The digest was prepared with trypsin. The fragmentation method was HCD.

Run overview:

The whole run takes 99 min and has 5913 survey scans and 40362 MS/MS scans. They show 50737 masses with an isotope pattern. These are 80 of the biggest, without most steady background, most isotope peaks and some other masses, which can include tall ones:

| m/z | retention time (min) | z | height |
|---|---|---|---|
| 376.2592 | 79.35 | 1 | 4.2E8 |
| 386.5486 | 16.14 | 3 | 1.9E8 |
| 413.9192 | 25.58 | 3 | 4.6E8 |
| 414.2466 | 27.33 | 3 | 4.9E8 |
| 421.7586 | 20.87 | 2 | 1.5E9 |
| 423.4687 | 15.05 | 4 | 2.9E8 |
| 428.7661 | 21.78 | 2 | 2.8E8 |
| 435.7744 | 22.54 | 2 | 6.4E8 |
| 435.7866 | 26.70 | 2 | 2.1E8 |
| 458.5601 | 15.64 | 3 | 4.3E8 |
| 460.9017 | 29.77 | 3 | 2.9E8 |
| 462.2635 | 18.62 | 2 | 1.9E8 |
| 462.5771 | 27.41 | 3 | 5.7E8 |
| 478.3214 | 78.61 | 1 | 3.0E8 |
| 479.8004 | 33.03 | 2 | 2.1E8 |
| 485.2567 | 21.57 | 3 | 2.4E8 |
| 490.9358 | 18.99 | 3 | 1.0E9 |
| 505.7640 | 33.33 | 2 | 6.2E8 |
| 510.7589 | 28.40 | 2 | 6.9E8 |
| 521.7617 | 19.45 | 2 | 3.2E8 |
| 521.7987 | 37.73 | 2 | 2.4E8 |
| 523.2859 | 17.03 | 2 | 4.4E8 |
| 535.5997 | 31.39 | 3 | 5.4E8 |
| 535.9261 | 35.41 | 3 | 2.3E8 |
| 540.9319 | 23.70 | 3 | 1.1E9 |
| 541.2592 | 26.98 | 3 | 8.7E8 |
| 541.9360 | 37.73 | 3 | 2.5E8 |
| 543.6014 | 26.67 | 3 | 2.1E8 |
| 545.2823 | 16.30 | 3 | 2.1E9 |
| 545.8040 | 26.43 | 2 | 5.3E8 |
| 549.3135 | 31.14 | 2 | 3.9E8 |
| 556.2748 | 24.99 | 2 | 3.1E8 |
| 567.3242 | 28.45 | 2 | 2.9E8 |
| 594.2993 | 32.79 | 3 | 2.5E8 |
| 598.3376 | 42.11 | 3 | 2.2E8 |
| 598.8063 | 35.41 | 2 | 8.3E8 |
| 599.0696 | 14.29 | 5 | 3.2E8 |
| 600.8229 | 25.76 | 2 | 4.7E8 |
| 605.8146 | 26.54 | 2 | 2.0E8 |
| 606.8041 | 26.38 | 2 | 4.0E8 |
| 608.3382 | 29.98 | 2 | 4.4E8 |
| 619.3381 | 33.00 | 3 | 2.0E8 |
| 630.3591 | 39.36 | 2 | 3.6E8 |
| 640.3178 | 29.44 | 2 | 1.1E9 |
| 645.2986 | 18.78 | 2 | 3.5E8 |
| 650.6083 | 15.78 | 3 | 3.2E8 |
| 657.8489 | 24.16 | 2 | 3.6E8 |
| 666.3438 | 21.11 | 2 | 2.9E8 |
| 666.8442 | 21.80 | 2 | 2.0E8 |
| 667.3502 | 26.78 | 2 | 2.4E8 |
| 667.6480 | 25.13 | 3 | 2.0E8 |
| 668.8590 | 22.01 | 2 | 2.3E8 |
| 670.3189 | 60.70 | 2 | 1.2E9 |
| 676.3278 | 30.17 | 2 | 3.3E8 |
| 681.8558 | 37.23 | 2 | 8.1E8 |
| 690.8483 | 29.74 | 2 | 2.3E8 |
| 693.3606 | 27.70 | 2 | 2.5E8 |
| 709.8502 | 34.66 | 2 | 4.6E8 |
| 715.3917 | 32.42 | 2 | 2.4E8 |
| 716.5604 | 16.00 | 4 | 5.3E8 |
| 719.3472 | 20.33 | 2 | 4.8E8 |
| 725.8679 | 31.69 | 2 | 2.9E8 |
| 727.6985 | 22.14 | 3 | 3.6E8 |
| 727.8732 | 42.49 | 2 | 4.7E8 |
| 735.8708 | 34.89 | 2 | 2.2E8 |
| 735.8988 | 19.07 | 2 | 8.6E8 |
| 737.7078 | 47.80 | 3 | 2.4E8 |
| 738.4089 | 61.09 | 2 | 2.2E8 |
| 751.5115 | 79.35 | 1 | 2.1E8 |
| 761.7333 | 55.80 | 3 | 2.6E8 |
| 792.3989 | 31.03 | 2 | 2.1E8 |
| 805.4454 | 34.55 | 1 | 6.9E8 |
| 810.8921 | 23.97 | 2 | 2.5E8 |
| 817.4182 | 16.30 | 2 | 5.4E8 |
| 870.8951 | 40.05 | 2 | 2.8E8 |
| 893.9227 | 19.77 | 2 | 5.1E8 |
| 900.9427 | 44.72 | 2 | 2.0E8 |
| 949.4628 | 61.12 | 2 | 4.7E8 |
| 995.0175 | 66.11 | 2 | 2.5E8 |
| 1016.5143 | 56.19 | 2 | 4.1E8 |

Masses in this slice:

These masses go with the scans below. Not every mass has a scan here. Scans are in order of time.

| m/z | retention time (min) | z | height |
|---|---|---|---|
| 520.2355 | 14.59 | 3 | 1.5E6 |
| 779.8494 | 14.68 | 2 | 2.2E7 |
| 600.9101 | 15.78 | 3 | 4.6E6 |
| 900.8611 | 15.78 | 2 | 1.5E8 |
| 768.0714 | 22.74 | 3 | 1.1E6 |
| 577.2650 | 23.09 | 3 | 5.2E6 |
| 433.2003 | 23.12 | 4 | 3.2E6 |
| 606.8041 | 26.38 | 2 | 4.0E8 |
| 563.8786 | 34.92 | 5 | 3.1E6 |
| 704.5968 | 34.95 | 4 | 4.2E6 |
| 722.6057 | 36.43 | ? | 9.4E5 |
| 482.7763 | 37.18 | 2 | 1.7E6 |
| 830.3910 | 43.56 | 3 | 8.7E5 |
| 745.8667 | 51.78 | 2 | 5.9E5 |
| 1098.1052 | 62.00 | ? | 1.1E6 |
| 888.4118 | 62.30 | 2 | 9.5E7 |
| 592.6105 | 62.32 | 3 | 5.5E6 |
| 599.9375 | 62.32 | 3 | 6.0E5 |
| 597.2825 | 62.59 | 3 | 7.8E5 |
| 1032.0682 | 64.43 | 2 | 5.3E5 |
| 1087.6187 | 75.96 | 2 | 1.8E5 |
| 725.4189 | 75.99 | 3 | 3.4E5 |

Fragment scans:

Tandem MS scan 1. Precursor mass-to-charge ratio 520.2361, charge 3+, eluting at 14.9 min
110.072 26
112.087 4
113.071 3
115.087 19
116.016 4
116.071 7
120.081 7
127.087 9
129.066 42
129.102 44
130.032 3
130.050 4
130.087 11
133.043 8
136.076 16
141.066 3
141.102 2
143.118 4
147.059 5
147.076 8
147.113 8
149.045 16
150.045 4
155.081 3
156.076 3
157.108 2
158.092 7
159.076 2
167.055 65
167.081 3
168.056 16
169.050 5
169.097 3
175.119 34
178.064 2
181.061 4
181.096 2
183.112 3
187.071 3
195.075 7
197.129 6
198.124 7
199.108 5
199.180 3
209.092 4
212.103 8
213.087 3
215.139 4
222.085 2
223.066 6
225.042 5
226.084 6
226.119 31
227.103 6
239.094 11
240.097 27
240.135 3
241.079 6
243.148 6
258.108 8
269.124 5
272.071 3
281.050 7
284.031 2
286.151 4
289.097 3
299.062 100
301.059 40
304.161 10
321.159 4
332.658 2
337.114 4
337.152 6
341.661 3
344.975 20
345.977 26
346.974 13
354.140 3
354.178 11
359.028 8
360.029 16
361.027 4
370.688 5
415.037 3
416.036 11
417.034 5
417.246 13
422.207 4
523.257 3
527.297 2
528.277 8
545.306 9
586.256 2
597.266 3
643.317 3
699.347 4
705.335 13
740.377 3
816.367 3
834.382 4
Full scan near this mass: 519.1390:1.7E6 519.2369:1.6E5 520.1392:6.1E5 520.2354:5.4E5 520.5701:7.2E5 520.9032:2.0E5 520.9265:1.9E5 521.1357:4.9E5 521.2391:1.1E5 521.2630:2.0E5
Leading candidate: EQPQQNEC(cam)QLER, confident, 99%
Annotation:
175.119,y1
240.097,b2-H2O
705.335,y5
417.246,y3
304.161,y2
545.306,y4
258.108,b2
133.043,immonium C(cam)
528.277,y4-NH3
158.092,y1-NH3
241.079,b2-NH3
337.152,b3-H2O
112.087,immonium R-NH3
286.151,y2-H2O
834.382,y6
816.367,y6-H2O
527.297,y4-H2O
157.108,y1-H2O

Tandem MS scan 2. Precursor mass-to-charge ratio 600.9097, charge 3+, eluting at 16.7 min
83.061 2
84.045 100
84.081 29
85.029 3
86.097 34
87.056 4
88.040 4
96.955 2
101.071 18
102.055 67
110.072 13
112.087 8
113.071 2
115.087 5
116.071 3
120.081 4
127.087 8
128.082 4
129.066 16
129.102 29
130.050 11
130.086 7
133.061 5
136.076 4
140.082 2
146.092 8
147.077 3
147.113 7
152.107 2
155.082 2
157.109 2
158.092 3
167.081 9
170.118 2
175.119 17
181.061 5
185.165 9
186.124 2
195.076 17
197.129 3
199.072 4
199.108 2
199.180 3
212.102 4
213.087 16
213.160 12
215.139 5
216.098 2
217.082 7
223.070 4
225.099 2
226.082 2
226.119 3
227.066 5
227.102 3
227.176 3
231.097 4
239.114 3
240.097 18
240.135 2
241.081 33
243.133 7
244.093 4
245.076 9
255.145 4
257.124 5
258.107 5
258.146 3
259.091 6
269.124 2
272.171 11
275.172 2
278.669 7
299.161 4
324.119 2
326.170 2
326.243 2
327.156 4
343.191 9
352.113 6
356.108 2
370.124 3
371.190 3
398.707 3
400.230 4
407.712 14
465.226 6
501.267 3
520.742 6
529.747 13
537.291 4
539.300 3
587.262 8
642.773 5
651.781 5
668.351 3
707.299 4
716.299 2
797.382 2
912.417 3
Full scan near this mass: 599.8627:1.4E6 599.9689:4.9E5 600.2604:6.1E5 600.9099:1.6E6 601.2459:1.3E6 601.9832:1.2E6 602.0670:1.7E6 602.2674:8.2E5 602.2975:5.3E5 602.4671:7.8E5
Leading candidate: (pyro)-QEEEEDEDEERQPR, confident, 99%
Annotation:
84.045,a1
102.055,immonium E
241.081,b2
101.071,immonium Q
175.119,y1
213.087,a2
407.712,y6²⁺
529.747,y8²⁺
272.171,y2
343.191,y5²⁺
112.087,immonium R-NH3
587.262,y9²⁺
278.669,y4²⁺
352.113,b3-H2O
520.742,y8-H2O²⁺
465.226,y7²⁺
651.781,y10²⁺
642.773,y10-H2O²⁺
255.145,y2-NH3
88.040,immonium D
400.230,y3
223.070,b2-H2O
707.299,y11-H2O²⁺
668.351,y5-NH3
158.092,y1-NH3
912.417,y7-NH3
370.124,b3
398.707,y6-H2O²⁺
539.300,y4-NH3
157.109,y1-H2O
716.299,y11²⁺

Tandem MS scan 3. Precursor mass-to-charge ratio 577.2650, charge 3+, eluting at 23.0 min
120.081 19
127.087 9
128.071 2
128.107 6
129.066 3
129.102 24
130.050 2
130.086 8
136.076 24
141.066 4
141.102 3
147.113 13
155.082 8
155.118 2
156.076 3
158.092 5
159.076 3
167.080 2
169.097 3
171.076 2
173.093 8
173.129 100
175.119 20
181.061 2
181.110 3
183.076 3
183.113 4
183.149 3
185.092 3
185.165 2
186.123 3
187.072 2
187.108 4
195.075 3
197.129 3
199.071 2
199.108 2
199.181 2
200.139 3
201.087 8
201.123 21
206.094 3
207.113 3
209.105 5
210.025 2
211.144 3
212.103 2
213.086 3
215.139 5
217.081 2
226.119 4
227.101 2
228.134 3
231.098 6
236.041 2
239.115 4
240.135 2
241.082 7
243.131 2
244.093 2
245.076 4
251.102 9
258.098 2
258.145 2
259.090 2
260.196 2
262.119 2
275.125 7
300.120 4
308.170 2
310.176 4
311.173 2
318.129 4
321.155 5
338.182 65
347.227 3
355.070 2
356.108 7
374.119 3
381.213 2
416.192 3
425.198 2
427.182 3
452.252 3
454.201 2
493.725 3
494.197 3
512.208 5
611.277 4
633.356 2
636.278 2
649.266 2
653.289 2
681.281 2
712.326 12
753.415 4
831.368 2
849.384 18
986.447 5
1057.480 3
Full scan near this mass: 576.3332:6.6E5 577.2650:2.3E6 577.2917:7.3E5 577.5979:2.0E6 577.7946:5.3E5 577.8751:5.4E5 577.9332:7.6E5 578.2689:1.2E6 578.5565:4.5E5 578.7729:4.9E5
Leading candidate: SLEEDVAHHTTGDYR, leaning, 75%; SIEEDVAHHTTGDYR, doubtful, 25%
The I/L forms fit the peaks equally well.
Annotation (top candidate):
173.129,a2
338.182,y2
136.076,immonium Y
201.123,b2
175.119,y1
849.384,y7
712.326,y6
356.108,int(EED-H2O)
275.125,int(HH)
209.105,int(AH)
158.092,y1-NH3
321.155,y2-NH3
215.139,int(LE-CO)
986.447,y8
611.277,y5
239.115,int(HT)
245.076,int(ED)
141.066,int(TG-H2O)
183.113,b2-H2O
374.119,int(EED)
159.076,int(TG)
493.725,y8²⁺
416.192,y7-H2O²⁺
1057.480,y9
181.110,int(AH-CO)
831.368,y7-H2O
217.081,int(ED-CO)
425.198,y7²⁺
243.131,int(LE)
308.170,int(VAH)

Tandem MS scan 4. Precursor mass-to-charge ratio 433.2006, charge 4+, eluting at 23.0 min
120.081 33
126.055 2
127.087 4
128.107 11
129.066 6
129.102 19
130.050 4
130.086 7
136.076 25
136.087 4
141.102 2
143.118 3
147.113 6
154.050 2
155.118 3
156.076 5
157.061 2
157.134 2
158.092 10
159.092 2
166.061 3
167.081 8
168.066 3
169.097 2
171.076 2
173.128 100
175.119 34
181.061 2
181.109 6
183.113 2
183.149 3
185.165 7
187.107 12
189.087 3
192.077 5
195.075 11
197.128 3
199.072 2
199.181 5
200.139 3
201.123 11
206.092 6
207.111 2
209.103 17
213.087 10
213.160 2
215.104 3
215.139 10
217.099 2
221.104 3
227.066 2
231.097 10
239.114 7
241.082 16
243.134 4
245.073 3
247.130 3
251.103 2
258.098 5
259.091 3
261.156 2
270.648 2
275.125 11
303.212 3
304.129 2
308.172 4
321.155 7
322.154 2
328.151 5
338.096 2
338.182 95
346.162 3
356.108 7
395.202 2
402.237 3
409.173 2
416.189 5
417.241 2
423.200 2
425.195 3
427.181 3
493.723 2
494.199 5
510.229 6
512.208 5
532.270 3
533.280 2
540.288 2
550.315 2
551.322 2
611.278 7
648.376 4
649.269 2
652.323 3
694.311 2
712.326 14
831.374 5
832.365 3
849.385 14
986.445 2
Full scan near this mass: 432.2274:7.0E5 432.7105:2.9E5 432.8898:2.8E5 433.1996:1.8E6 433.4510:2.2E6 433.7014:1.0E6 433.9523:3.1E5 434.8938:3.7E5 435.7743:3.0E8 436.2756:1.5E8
Leading candidate: SLEEDVAHHTTGDYR, leaning, 75%; SIEEDVAHHTTGDYR, doubtful, 25%
The I/L forms fit the peaks equally well.
Annotation (top candidate):
173.128,a2
338.182,y2
175.119,y1
136.076,immonium Y
209.103,int(AH)
241.082,int(EE-H2O)
849.385,y7
712.326,y6
187.107,int(DV-CO)
275.125,int(HH)
201.123,b2
231.097,int(EE-CO)
215.139,int(LE-CO)
158.092,y1-NH3
321.155,y2-NH3
239.114,int(HT)
611.278,y5
181.109,int(AH-CO)
510.229,y4
416.189,y7-H2O²⁺
831.374,y7-H2O
308.172,int(VAH)
243.134,int(LE)
425.195,y7²⁺
346.162,int(AHH)
247.130,int(HH-CO)
221.104,int(HT-H2O)
832.365,y7-NH3
259.091,int(EE)
215.104,int(DV)
493.723,y8²⁺
986.445,y8
183.113,b2-H2O
423.200,int(DVAH)
694.311,y6-H2O

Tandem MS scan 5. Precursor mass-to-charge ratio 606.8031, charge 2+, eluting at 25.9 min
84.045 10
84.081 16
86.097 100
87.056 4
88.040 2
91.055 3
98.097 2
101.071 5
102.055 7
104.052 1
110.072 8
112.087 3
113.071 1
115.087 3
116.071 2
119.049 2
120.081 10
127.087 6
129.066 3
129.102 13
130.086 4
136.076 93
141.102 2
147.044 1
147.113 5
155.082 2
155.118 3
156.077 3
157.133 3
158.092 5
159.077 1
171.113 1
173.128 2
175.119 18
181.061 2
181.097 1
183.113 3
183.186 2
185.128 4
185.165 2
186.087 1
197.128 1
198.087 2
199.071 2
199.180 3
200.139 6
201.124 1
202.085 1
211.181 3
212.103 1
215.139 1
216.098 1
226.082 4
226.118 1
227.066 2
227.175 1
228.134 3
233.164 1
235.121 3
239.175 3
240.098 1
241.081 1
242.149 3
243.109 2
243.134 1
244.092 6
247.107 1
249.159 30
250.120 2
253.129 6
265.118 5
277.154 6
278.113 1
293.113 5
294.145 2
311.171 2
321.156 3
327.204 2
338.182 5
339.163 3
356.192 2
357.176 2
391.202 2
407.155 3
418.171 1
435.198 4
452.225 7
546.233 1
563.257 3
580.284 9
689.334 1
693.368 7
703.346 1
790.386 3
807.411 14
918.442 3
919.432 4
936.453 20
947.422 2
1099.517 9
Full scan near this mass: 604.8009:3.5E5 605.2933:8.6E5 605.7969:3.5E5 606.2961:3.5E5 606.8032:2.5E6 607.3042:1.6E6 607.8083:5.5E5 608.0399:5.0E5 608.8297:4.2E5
Leading candidate: none found

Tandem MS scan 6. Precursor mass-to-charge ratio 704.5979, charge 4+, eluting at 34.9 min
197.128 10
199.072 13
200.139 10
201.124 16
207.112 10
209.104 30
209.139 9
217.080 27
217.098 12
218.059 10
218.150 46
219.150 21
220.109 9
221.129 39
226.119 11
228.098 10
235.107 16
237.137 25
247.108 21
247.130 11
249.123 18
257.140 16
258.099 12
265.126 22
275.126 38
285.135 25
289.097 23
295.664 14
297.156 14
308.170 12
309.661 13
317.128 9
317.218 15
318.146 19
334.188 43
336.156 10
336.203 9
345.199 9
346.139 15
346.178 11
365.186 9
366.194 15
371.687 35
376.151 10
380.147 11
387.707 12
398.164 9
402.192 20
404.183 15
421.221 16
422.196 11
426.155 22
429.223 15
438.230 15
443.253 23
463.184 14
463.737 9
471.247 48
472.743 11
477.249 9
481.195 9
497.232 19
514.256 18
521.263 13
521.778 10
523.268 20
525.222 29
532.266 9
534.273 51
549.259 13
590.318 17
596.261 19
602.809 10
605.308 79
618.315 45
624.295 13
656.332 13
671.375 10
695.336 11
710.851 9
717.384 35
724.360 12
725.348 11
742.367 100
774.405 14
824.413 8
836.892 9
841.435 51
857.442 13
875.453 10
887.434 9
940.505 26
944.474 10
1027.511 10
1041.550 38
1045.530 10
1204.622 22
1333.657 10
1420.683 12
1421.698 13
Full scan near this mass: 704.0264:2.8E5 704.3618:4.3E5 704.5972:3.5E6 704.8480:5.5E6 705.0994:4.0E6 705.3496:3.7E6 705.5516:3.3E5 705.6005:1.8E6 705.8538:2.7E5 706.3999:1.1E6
Leading candidate: GQPVHHFVGTSTFSEYTVVHAGC(cam)VAK, confident, 99%
Annotation:
742.367,y7
605.308,y6
841.435,y8
534.273,y5
471.247,b9-H2O²⁺
218.150,y2
618.315,int(PVHHF)
334.188,int(PVH)
1041.550,y10
717.384,int(PVHHFV)
371.687,y7²⁺
940.505,y9
289.097,int(AGC(cam))
1204.622,y11
426.155,int(HAGC(cam))
265.126,b3-H2O
318.146,int(STF-H2O)
421.221,y8²⁺
201.124,y2-NH3
317.218,y3
521.263,int(VHHF)
1421.698,y13 13C
656.332,b6
1420.683,y13
308.170,int(VHA)
380.147,int(SEY)
725.348,y7-NH3
422.196,int(HHF)
200.139,y2-H2O
336.156,int(STF)
602.809,y11²⁺
1333.657,y12
477.249,y4
365.186,b4-NH3
336.203,int(VVH)
481.195,int(SEYT)
710.851,y13²⁺
317.128,int(GC(cam)V)
824.413,y8-NH3

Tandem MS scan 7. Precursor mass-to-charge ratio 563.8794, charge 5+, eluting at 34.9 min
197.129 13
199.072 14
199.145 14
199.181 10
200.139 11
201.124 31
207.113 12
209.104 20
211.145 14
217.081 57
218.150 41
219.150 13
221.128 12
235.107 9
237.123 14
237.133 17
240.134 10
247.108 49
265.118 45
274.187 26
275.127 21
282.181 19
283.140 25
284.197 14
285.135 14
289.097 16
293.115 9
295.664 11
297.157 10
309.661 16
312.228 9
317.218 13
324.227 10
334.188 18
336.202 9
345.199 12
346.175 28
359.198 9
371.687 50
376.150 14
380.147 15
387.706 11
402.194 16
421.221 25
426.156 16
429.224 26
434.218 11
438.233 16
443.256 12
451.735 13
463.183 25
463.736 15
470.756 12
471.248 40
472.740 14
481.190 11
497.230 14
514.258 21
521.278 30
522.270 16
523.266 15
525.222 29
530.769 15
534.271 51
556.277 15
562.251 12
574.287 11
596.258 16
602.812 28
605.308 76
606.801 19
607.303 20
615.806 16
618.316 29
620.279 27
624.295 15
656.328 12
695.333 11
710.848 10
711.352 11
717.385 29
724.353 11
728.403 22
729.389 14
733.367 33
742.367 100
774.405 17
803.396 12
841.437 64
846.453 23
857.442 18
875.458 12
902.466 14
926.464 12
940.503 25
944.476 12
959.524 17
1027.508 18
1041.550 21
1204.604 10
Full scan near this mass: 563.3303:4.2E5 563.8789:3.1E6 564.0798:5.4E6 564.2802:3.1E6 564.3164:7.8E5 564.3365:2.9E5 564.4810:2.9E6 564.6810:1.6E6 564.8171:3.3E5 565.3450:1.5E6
Same neutral mass as scan 6, in a different charge state and at about the same time. The peaks in common include that scan's y7, y7²⁺, y8, y8²⁺, y9, y10, y11²⁺ and y13²⁺.
Leading candidate: GQPVHHFVGTSTFSEYTVVHAGC(cam)VAK, confident, 99%
Annotation:
742.367,y7
605.308,y6
841.437,y8
534.271,y5
371.687,y7²⁺
218.150,y2
471.248,int(PVHH)
201.124,y2-NH3
521.278,y10²⁺
618.316,int(PVHHF)
717.385,int(PVHHFV)
602.812,y11²⁺
421.221,y8²⁺
940.503,y9
283.140,b3
1041.550,y10
334.188,int(PVH)
615.806,b12-H2O²⁺
289.097,int(AGC(cam))
426.156,int(HAGC(cam))
380.147,int(SEY)
530.769,b10²⁺
902.466,b8
317.218,y3
451.735,b8²⁺
470.756,y9²⁺
656.328,b6
803.396,b7
481.190,int(SEYT)
200.139,y2-H2O
711.352,y13²⁺ 13C
574.287,b11²⁺
710.848,y13²⁺
336.202,int(VVH)

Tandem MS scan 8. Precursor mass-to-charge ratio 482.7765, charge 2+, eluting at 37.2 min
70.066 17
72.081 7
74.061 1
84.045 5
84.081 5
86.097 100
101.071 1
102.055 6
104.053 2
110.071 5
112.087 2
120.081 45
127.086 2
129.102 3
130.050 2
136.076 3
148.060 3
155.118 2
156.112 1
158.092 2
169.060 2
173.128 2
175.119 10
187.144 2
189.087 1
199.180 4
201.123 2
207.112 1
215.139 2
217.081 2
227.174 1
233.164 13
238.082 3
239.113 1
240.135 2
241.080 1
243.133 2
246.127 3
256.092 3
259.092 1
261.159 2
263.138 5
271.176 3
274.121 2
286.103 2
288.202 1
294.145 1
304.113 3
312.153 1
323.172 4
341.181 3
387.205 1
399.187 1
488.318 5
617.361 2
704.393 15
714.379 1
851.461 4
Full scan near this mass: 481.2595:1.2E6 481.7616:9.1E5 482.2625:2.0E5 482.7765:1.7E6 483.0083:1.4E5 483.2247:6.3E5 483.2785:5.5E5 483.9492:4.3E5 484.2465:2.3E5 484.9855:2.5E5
Leading candidate: LFSESILR, fairly confident, 90%
Annotation:
86.097,immonium L/I
120.081,immonium F
704.393,y6
233.164,a2
175.119,y1
102.055,immonium E
84.045,immonium E-H2O
488.318,y4
851.461,y7
199.180,int(IL-CO)
271.176,y2-NH3
304.113,int(SES)
617.361,y5
173.128,int(SI-CO)
261.159,b2
217.081,int(SE)
286.103,int(SES-H2O)
158.092,y1-NH3
112.087,immonium R-NH3
201.123,int(SI)
288.202,y2
227.174,int(IL)
189.087,int(SE-CO)

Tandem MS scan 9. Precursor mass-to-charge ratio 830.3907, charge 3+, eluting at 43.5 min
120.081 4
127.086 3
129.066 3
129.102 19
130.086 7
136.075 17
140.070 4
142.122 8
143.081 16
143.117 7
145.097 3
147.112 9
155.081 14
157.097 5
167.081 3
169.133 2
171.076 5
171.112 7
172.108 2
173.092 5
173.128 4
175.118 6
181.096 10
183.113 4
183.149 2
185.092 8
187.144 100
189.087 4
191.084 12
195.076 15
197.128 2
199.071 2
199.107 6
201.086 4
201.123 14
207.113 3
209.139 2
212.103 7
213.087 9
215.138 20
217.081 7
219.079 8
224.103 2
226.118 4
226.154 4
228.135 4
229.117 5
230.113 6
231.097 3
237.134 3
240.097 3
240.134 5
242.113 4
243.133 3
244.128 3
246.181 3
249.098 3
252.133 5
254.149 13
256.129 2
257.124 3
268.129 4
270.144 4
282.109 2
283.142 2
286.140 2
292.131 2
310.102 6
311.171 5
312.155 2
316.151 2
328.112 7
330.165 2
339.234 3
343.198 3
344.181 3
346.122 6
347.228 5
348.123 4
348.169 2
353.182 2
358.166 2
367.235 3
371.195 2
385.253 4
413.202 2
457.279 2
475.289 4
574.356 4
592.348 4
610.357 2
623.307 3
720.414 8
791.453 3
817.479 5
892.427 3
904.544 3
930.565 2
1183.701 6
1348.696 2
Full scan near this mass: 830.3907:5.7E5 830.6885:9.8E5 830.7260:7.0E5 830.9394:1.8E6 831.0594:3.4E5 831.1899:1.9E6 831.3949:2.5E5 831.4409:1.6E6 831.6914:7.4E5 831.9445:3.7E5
Leading candidate: SMEAYQTASTAAEDELAPTHPIR, fairly confident, 90%
Annotation:
136.075,immonium Y
191.084,a2
720.414,y6
219.079,b2
175.118,y1
385.253,y3
348.123,b3
791.453,y7
904.544,y8
1348.696,y12

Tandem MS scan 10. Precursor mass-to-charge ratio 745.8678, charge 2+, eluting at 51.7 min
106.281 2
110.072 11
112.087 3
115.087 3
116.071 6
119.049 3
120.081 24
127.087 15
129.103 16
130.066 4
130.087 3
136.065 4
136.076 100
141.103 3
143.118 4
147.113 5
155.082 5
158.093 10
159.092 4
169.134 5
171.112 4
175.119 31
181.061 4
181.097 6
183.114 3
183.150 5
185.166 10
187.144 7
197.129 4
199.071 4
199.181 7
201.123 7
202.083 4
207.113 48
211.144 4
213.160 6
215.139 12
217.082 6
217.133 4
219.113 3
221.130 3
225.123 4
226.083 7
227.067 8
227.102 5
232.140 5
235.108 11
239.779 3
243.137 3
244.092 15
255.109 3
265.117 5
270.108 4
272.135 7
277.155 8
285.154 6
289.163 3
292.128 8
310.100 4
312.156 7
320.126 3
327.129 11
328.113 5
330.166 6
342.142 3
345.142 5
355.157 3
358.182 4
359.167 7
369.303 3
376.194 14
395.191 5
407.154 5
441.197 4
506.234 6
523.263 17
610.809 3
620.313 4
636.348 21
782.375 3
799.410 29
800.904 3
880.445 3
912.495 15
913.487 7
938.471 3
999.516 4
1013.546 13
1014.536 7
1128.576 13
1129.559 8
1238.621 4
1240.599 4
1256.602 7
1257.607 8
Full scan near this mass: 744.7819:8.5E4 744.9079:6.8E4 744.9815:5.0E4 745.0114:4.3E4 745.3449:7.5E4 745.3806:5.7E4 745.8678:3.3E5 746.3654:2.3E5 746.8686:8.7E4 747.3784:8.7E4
Leading candidate: AYQDTLYLFSNR, confident, 99%
Annotation:
136.076,immonium Y
207.113,a2
175.119,y1
799.410,y6
120.081,immonium F
636.348,y5
523.263,y4
244.092,int(QD)
912.495,y7
376.194,y3
1128.576,y9
1013.546,y8
215.139,int(TL)
235.108,b2
327.129,int(QDT-H2O)
158.093,y1-NH3
277.155,int(LY)
292.128,int(YQ)
272.135,y2-NH3
187.144,int(TL-CO)
312.156,int(DTL-H2O)
359.167,y3-NH3
217.082,int(DT)
330.166,int(DTL)
506.234,y4-NH3
345.142,int(QDT)
407.154,int(YQD)
199.071,int(DT-H2O)
197.129,int(TL-H2O)
1238.621,y10-H2O
358.182,y3-H2O
202.083,int(SN)
289.163,y2
112.087,immonium R-NH3

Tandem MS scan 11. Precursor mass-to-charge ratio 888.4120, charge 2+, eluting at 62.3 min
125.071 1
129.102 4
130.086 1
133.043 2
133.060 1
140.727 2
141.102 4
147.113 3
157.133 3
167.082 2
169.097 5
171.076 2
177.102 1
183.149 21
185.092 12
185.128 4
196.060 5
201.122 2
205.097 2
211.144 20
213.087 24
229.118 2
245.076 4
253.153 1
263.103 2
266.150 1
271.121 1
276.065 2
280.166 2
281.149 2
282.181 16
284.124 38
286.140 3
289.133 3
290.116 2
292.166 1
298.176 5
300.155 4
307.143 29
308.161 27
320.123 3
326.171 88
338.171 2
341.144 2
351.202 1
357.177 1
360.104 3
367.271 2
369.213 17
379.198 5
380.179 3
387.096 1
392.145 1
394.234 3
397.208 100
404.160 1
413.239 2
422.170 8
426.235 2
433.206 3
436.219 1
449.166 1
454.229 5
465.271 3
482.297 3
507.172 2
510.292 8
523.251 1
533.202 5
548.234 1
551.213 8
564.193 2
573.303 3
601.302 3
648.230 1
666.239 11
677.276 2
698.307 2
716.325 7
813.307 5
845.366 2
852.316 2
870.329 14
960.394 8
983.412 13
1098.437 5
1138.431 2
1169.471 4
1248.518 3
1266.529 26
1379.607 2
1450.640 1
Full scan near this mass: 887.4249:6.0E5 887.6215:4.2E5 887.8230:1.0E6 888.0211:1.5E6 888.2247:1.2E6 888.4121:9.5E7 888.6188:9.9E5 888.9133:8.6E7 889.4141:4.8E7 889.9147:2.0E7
Leading candidate: DPLAIPADLGFDEDC(cam)K, confident, 99%
Annotation:
397.208,b4
326.171,b3
284.124,int(PAD)
307.143,y2
308.161,b3-H2O
1266.529,y11
213.087,b2
183.149,int(PL-CO)
211.144,int(PL)
369.213,a4
282.181,int(PLA)
870.329,y7
983.412,y8
185.092,a2
666.239,y5
422.170,y3
551.213,y4
510.292,b5
379.198,b4-H2O
533.202,y4-H2O
169.097,int(PA)
813.307,y6
298.176,a3
454.229,int(PADLG)
1098.437,y9
245.076,int(DE)
141.102,int(PA-CO)
129.102,y1-H2O
185.128,int(LA)
300.155,int(ADL)
1169.471,y10
1248.518,y11-H2O
289.133,y2-H2O
433.206,int(DLGF)
360.104,int(DED)
286.140,int(DLG)
482.297,a5
320.123,int(GFD)
157.133,int(LA-CO)
147.113,y1
229.118,int(DL)
1379.607,y12
201.122,int(DL-CO)
133.043,immonium C(cam)
290.116,y2-NH3
276.065,int(DC(cam))
263.103,int(FD)
852.316,y7-H2O
507.172,int(FDED)
205.097,int(GF)
130.086,y1-NH3
404.160,y3-H2O
177.102,int(GF-CO)
449.166,int(GFDE)
392.145,int(FDE)
648.230,y5-H2O
357.177,int(ADLG)
1450.640,y13

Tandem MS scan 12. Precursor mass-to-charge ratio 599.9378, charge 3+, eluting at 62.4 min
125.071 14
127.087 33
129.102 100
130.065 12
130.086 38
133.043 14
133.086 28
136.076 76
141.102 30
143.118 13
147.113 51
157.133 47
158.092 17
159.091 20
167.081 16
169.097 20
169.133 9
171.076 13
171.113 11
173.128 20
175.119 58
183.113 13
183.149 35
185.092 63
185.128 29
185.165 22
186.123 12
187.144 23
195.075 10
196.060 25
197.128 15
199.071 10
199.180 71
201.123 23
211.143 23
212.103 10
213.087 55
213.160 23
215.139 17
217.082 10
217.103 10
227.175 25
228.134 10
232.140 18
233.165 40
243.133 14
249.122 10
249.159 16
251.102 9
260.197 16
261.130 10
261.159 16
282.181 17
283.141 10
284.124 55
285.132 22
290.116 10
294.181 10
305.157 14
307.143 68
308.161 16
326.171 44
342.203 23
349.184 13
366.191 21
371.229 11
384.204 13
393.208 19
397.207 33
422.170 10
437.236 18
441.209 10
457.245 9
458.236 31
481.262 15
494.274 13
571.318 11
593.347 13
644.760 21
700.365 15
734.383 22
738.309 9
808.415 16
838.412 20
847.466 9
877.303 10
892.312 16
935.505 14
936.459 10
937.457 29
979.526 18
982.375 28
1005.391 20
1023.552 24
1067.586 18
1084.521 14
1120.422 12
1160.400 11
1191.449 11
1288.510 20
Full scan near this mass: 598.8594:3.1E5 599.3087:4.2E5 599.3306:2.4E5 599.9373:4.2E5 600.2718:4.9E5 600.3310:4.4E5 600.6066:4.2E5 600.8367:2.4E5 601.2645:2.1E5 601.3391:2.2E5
Compared with scan 11, the neutral mass is about 21.98 Da heavier. The peaks in common include scan 11's b2, b3, b4, y1, y2 and y3. Moved by the same mass: scan 11's y7 to 892.312, y8 to 1005.391, y9 to 1120.422, y10 to 1191.449, y11 to 1288.510.
Leading candidate: DPLAIPADLGFDEDC(cam)K + a sodium ion in place of a proton (+21.982 Da) (site open), fairly confident, 90%
Annotation:
129.102,y1-H2O
307.143,y2
185.092,a2
213.087,b2
284.124,int(PAD)
147.113,y1
326.171,b3
130.086,y1-NH3
397.207,b4
644.760,y11²⁺
1288.510,y11
1005.391,y8
282.181,int(PLA)
892.312,y7
308.161,b3-H2O
133.043,immonium C(cam)
1120.422,y9
1191.449,y10
195.075,b2-H2O
422.170,y3
290.116,y2-NH3

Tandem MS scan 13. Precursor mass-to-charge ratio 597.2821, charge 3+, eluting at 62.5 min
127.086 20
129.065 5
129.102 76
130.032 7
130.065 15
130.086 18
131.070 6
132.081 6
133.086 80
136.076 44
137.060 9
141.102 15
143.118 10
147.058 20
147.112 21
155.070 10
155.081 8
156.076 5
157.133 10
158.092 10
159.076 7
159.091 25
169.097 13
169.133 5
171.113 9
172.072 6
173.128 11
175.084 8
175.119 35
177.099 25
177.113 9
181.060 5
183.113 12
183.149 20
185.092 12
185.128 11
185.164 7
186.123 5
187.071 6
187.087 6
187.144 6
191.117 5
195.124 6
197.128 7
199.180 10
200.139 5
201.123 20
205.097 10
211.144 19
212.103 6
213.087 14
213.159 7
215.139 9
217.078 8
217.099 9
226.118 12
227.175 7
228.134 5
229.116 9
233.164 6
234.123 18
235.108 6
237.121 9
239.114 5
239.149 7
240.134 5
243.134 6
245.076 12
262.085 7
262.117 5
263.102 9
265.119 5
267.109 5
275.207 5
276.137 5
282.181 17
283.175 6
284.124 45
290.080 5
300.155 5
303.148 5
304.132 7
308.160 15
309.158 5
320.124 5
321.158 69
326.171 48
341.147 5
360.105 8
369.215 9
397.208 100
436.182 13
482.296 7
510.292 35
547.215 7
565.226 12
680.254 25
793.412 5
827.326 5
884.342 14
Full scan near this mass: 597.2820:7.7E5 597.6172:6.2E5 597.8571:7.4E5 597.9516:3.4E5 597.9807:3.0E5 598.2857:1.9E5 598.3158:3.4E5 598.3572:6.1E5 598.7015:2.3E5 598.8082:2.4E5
Against scan 11, the neutral mass is about 14.02 Da heavier. The peaks in common include that scan's b2, b3, b4, b5 and y1. Moved by the same mass: that scan's y2 to 321.158, y3 to 436.182, y4 to 565.226, y5 to 680.254, y6 to 827.326.
Leading candidate: DPLAIPADLGFDEDC(pam)K, fairly confident, 90%
Annotation:
397.208,b4
129.102,y1-H2O
321.158,y2
326.171,b3
284.124,int(PAD)
510.292,b5
680.254,y5
147.112,y1
130.086,y1-NH3
282.181,int(PLA)
308.160,b3-H2O
213.087,b2
884.342,y7
436.182,y3
565.226,y4
185.092,a2
369.215,a4
360.105,int(DED)
547.215,y4-H2O
482.296,a5
304.132,y2-NH3
320.124,int(GFD)
827.326,y6
793.412,b8
300.155,int(ADL)
303.148,y2-H2O

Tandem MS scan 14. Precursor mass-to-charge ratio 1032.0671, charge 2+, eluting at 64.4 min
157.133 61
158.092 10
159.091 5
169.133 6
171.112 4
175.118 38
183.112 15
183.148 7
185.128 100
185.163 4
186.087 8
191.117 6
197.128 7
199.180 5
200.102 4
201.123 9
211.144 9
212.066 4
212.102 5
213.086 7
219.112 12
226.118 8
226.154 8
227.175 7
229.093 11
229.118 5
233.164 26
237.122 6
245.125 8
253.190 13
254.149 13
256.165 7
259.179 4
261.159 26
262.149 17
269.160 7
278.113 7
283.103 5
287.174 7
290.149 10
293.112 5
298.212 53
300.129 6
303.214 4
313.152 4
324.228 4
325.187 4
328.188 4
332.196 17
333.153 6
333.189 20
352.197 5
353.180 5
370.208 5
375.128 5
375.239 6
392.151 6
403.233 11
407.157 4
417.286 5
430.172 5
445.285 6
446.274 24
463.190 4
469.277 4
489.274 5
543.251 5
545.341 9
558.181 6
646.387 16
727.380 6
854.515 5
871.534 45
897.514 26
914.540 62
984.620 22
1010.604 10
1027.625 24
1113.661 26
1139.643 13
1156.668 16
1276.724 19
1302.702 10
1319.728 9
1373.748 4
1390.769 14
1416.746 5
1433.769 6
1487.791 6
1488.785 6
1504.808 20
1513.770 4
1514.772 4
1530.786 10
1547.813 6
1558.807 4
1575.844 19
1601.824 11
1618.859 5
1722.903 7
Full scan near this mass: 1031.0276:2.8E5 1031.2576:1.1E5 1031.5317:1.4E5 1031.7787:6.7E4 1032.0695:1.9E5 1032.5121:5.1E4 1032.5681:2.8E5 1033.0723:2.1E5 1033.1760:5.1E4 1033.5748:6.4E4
Leading candidate: AILFANNYELPK(carb)TVLASR, fairly confident, 90%
Annotation:
185.128,b2
914.540,y8
157.133,a2
298.212,b3
175.118,y1
261.159,int(LF)
897.514,y8-NH3
233.164,int(LF-CO)
1027.625,y9
446.274,y4
333.189,y3
262.149,y2
332.196,int(LFA)
1156.668,y10
646.387,y6
183.112,int(TV-H2O)
1139.643,y10-NH3
219.112,int(FA)
1601.824,y14-NH3
229.093,int(NN)
1010.604,y9-NH3
1530.786,y13-NH3
1302.702,y11-NH3
158.092,y1-NH3
201.123,int(TV)
545.341,y5
1319.728,y11
211.144,int(LP)
245.125,y2-NH3
186.087,int(AN)
269.160,int(PK(carb))
183.148,int(LP-CO)
278.113,int(NY)
227.175,int(IL)
1547.813,y13
300.129,int(ANN)
333.153,int(FAN)
727.380,b7-NH3
191.117,int(FA-CO)
445.285,b4
1433.769,y12
1416.746,y12-NH3
370.208,int(PK(carb)T)
1618.859,y14
199.180,int(IL-CO)
293.112,int(YE)
417.286,a4
352.197,int(PK(carb)T-H2O)
463.190,int(ANNY)
407.157,int(NYE)
469.277,int(PK(carb)TV)

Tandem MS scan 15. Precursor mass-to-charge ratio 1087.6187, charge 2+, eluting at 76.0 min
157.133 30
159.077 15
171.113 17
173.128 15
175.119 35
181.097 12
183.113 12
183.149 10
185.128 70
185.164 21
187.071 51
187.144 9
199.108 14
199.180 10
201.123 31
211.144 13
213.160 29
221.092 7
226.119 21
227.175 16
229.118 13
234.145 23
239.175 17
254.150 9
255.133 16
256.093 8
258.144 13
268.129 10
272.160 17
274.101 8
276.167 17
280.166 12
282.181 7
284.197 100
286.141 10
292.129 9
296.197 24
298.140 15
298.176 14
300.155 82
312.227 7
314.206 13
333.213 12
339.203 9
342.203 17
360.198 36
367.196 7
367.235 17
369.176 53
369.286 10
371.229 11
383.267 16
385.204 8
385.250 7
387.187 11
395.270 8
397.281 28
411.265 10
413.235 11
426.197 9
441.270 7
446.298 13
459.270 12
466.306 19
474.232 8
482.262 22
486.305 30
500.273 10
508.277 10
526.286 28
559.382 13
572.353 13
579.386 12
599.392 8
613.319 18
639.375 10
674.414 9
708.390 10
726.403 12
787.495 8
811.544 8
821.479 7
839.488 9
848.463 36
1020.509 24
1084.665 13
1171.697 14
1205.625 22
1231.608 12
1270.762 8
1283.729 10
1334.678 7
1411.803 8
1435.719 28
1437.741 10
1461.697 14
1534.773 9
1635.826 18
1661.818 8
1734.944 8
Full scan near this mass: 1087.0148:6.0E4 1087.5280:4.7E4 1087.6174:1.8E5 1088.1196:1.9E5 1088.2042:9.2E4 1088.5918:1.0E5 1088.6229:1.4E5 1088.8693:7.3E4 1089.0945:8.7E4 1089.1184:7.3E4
Leading candidate: DALLSLGYAVSPTVLDLLVSK, confident, 99%
Annotation:
300.155,b3
187.071,b2
234.145,y2
482.262,b5-H2O
272.160,a3
159.077,a2
1171.697,y11
446.298,y4
1084.665,y10
559.382,y5
333.213,y3
413.235,b4
500.273,b5
674.414,y6
787.495,y7
1270.762,y12

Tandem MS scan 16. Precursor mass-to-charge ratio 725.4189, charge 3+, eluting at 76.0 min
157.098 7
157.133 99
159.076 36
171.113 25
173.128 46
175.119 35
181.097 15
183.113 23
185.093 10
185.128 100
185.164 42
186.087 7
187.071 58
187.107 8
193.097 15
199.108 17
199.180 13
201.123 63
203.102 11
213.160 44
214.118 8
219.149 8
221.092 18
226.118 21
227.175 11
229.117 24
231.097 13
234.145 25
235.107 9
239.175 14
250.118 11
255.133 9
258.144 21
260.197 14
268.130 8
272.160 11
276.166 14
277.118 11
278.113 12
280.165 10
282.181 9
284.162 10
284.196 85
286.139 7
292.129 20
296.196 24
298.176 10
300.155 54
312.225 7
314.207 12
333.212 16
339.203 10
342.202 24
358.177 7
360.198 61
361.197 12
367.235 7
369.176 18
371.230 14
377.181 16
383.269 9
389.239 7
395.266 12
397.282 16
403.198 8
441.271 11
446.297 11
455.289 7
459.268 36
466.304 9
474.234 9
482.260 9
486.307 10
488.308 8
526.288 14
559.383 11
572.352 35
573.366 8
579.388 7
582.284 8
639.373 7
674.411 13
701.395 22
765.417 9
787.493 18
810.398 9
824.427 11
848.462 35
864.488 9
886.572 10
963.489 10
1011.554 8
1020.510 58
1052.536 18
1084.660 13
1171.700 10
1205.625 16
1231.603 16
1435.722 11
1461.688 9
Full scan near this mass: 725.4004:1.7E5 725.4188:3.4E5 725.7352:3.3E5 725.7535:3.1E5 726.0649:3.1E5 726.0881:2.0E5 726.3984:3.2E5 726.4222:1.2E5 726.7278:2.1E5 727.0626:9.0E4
Same neutral mass as scan 15, at another charge and at about the same time. Shared peaks include that scan's y2, y3, y4, y5, y6, y7, y10 and y11.
Leading candidate: DALLSLGYAVSPTVLDLLVSK, confident, 99%
Annotation:
187.071,b2
300.155,b3
159.076,a2
234.145,y2
787.493,y7
333.212,y3
674.411,y6
1084.660,y10
446.297,y4
559.383,y5
272.160,a3
1171.700,y11
482.260,b5-H2O

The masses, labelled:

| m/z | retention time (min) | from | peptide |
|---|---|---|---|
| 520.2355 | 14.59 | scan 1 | EQPQQNEC(cam)QLER |
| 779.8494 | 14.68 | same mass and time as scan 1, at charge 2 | EQPQQNEC(cam)QLER |
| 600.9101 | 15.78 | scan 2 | (pyro)-QEEEEDEDEERQPR |
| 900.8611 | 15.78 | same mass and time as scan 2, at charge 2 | (pyro)-QEEEEDEDEERQPR |
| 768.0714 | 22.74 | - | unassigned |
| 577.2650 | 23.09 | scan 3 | SLEEDVAHHTTGDYR (I or L uncertain) |
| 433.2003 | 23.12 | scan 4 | SLEEDVAHHTTGDYR (I or L uncertain) |
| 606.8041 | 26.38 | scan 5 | unassigned |
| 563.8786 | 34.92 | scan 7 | GQPVHHFVGTSTFSEYTVVHAGC(cam)VAK |
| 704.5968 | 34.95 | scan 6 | GQPVHHFVGTSTFSEYTVVHAGC(cam)VAK |
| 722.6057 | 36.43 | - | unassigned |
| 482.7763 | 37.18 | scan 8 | LFSESILR |
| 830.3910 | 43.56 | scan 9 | SMEAYQTASTAAEDELAPTHPIR |
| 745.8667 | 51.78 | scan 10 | AYQDTLYLFSNR |
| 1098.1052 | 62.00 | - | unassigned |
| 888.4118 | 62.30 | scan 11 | DPLAIPADLGFDEDC(cam)K |
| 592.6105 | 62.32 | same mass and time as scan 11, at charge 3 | DPLAIPADLGFDEDC(cam)K |
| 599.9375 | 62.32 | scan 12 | DPLAIPADLGFDEDC(cam)K with a sodium ion in place of a proton (+21.982 Da) (unlocalised) |
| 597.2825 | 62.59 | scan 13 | DPLAIPADLGFDEDC(pam)K |
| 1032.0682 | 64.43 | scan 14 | AILFANNYELPK(carb)TVLASR |
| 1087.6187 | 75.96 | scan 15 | DALLSLGYAVSPTVLDLLVSK |
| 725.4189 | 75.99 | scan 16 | DALLSLGYAVSPTVLDLLVSK |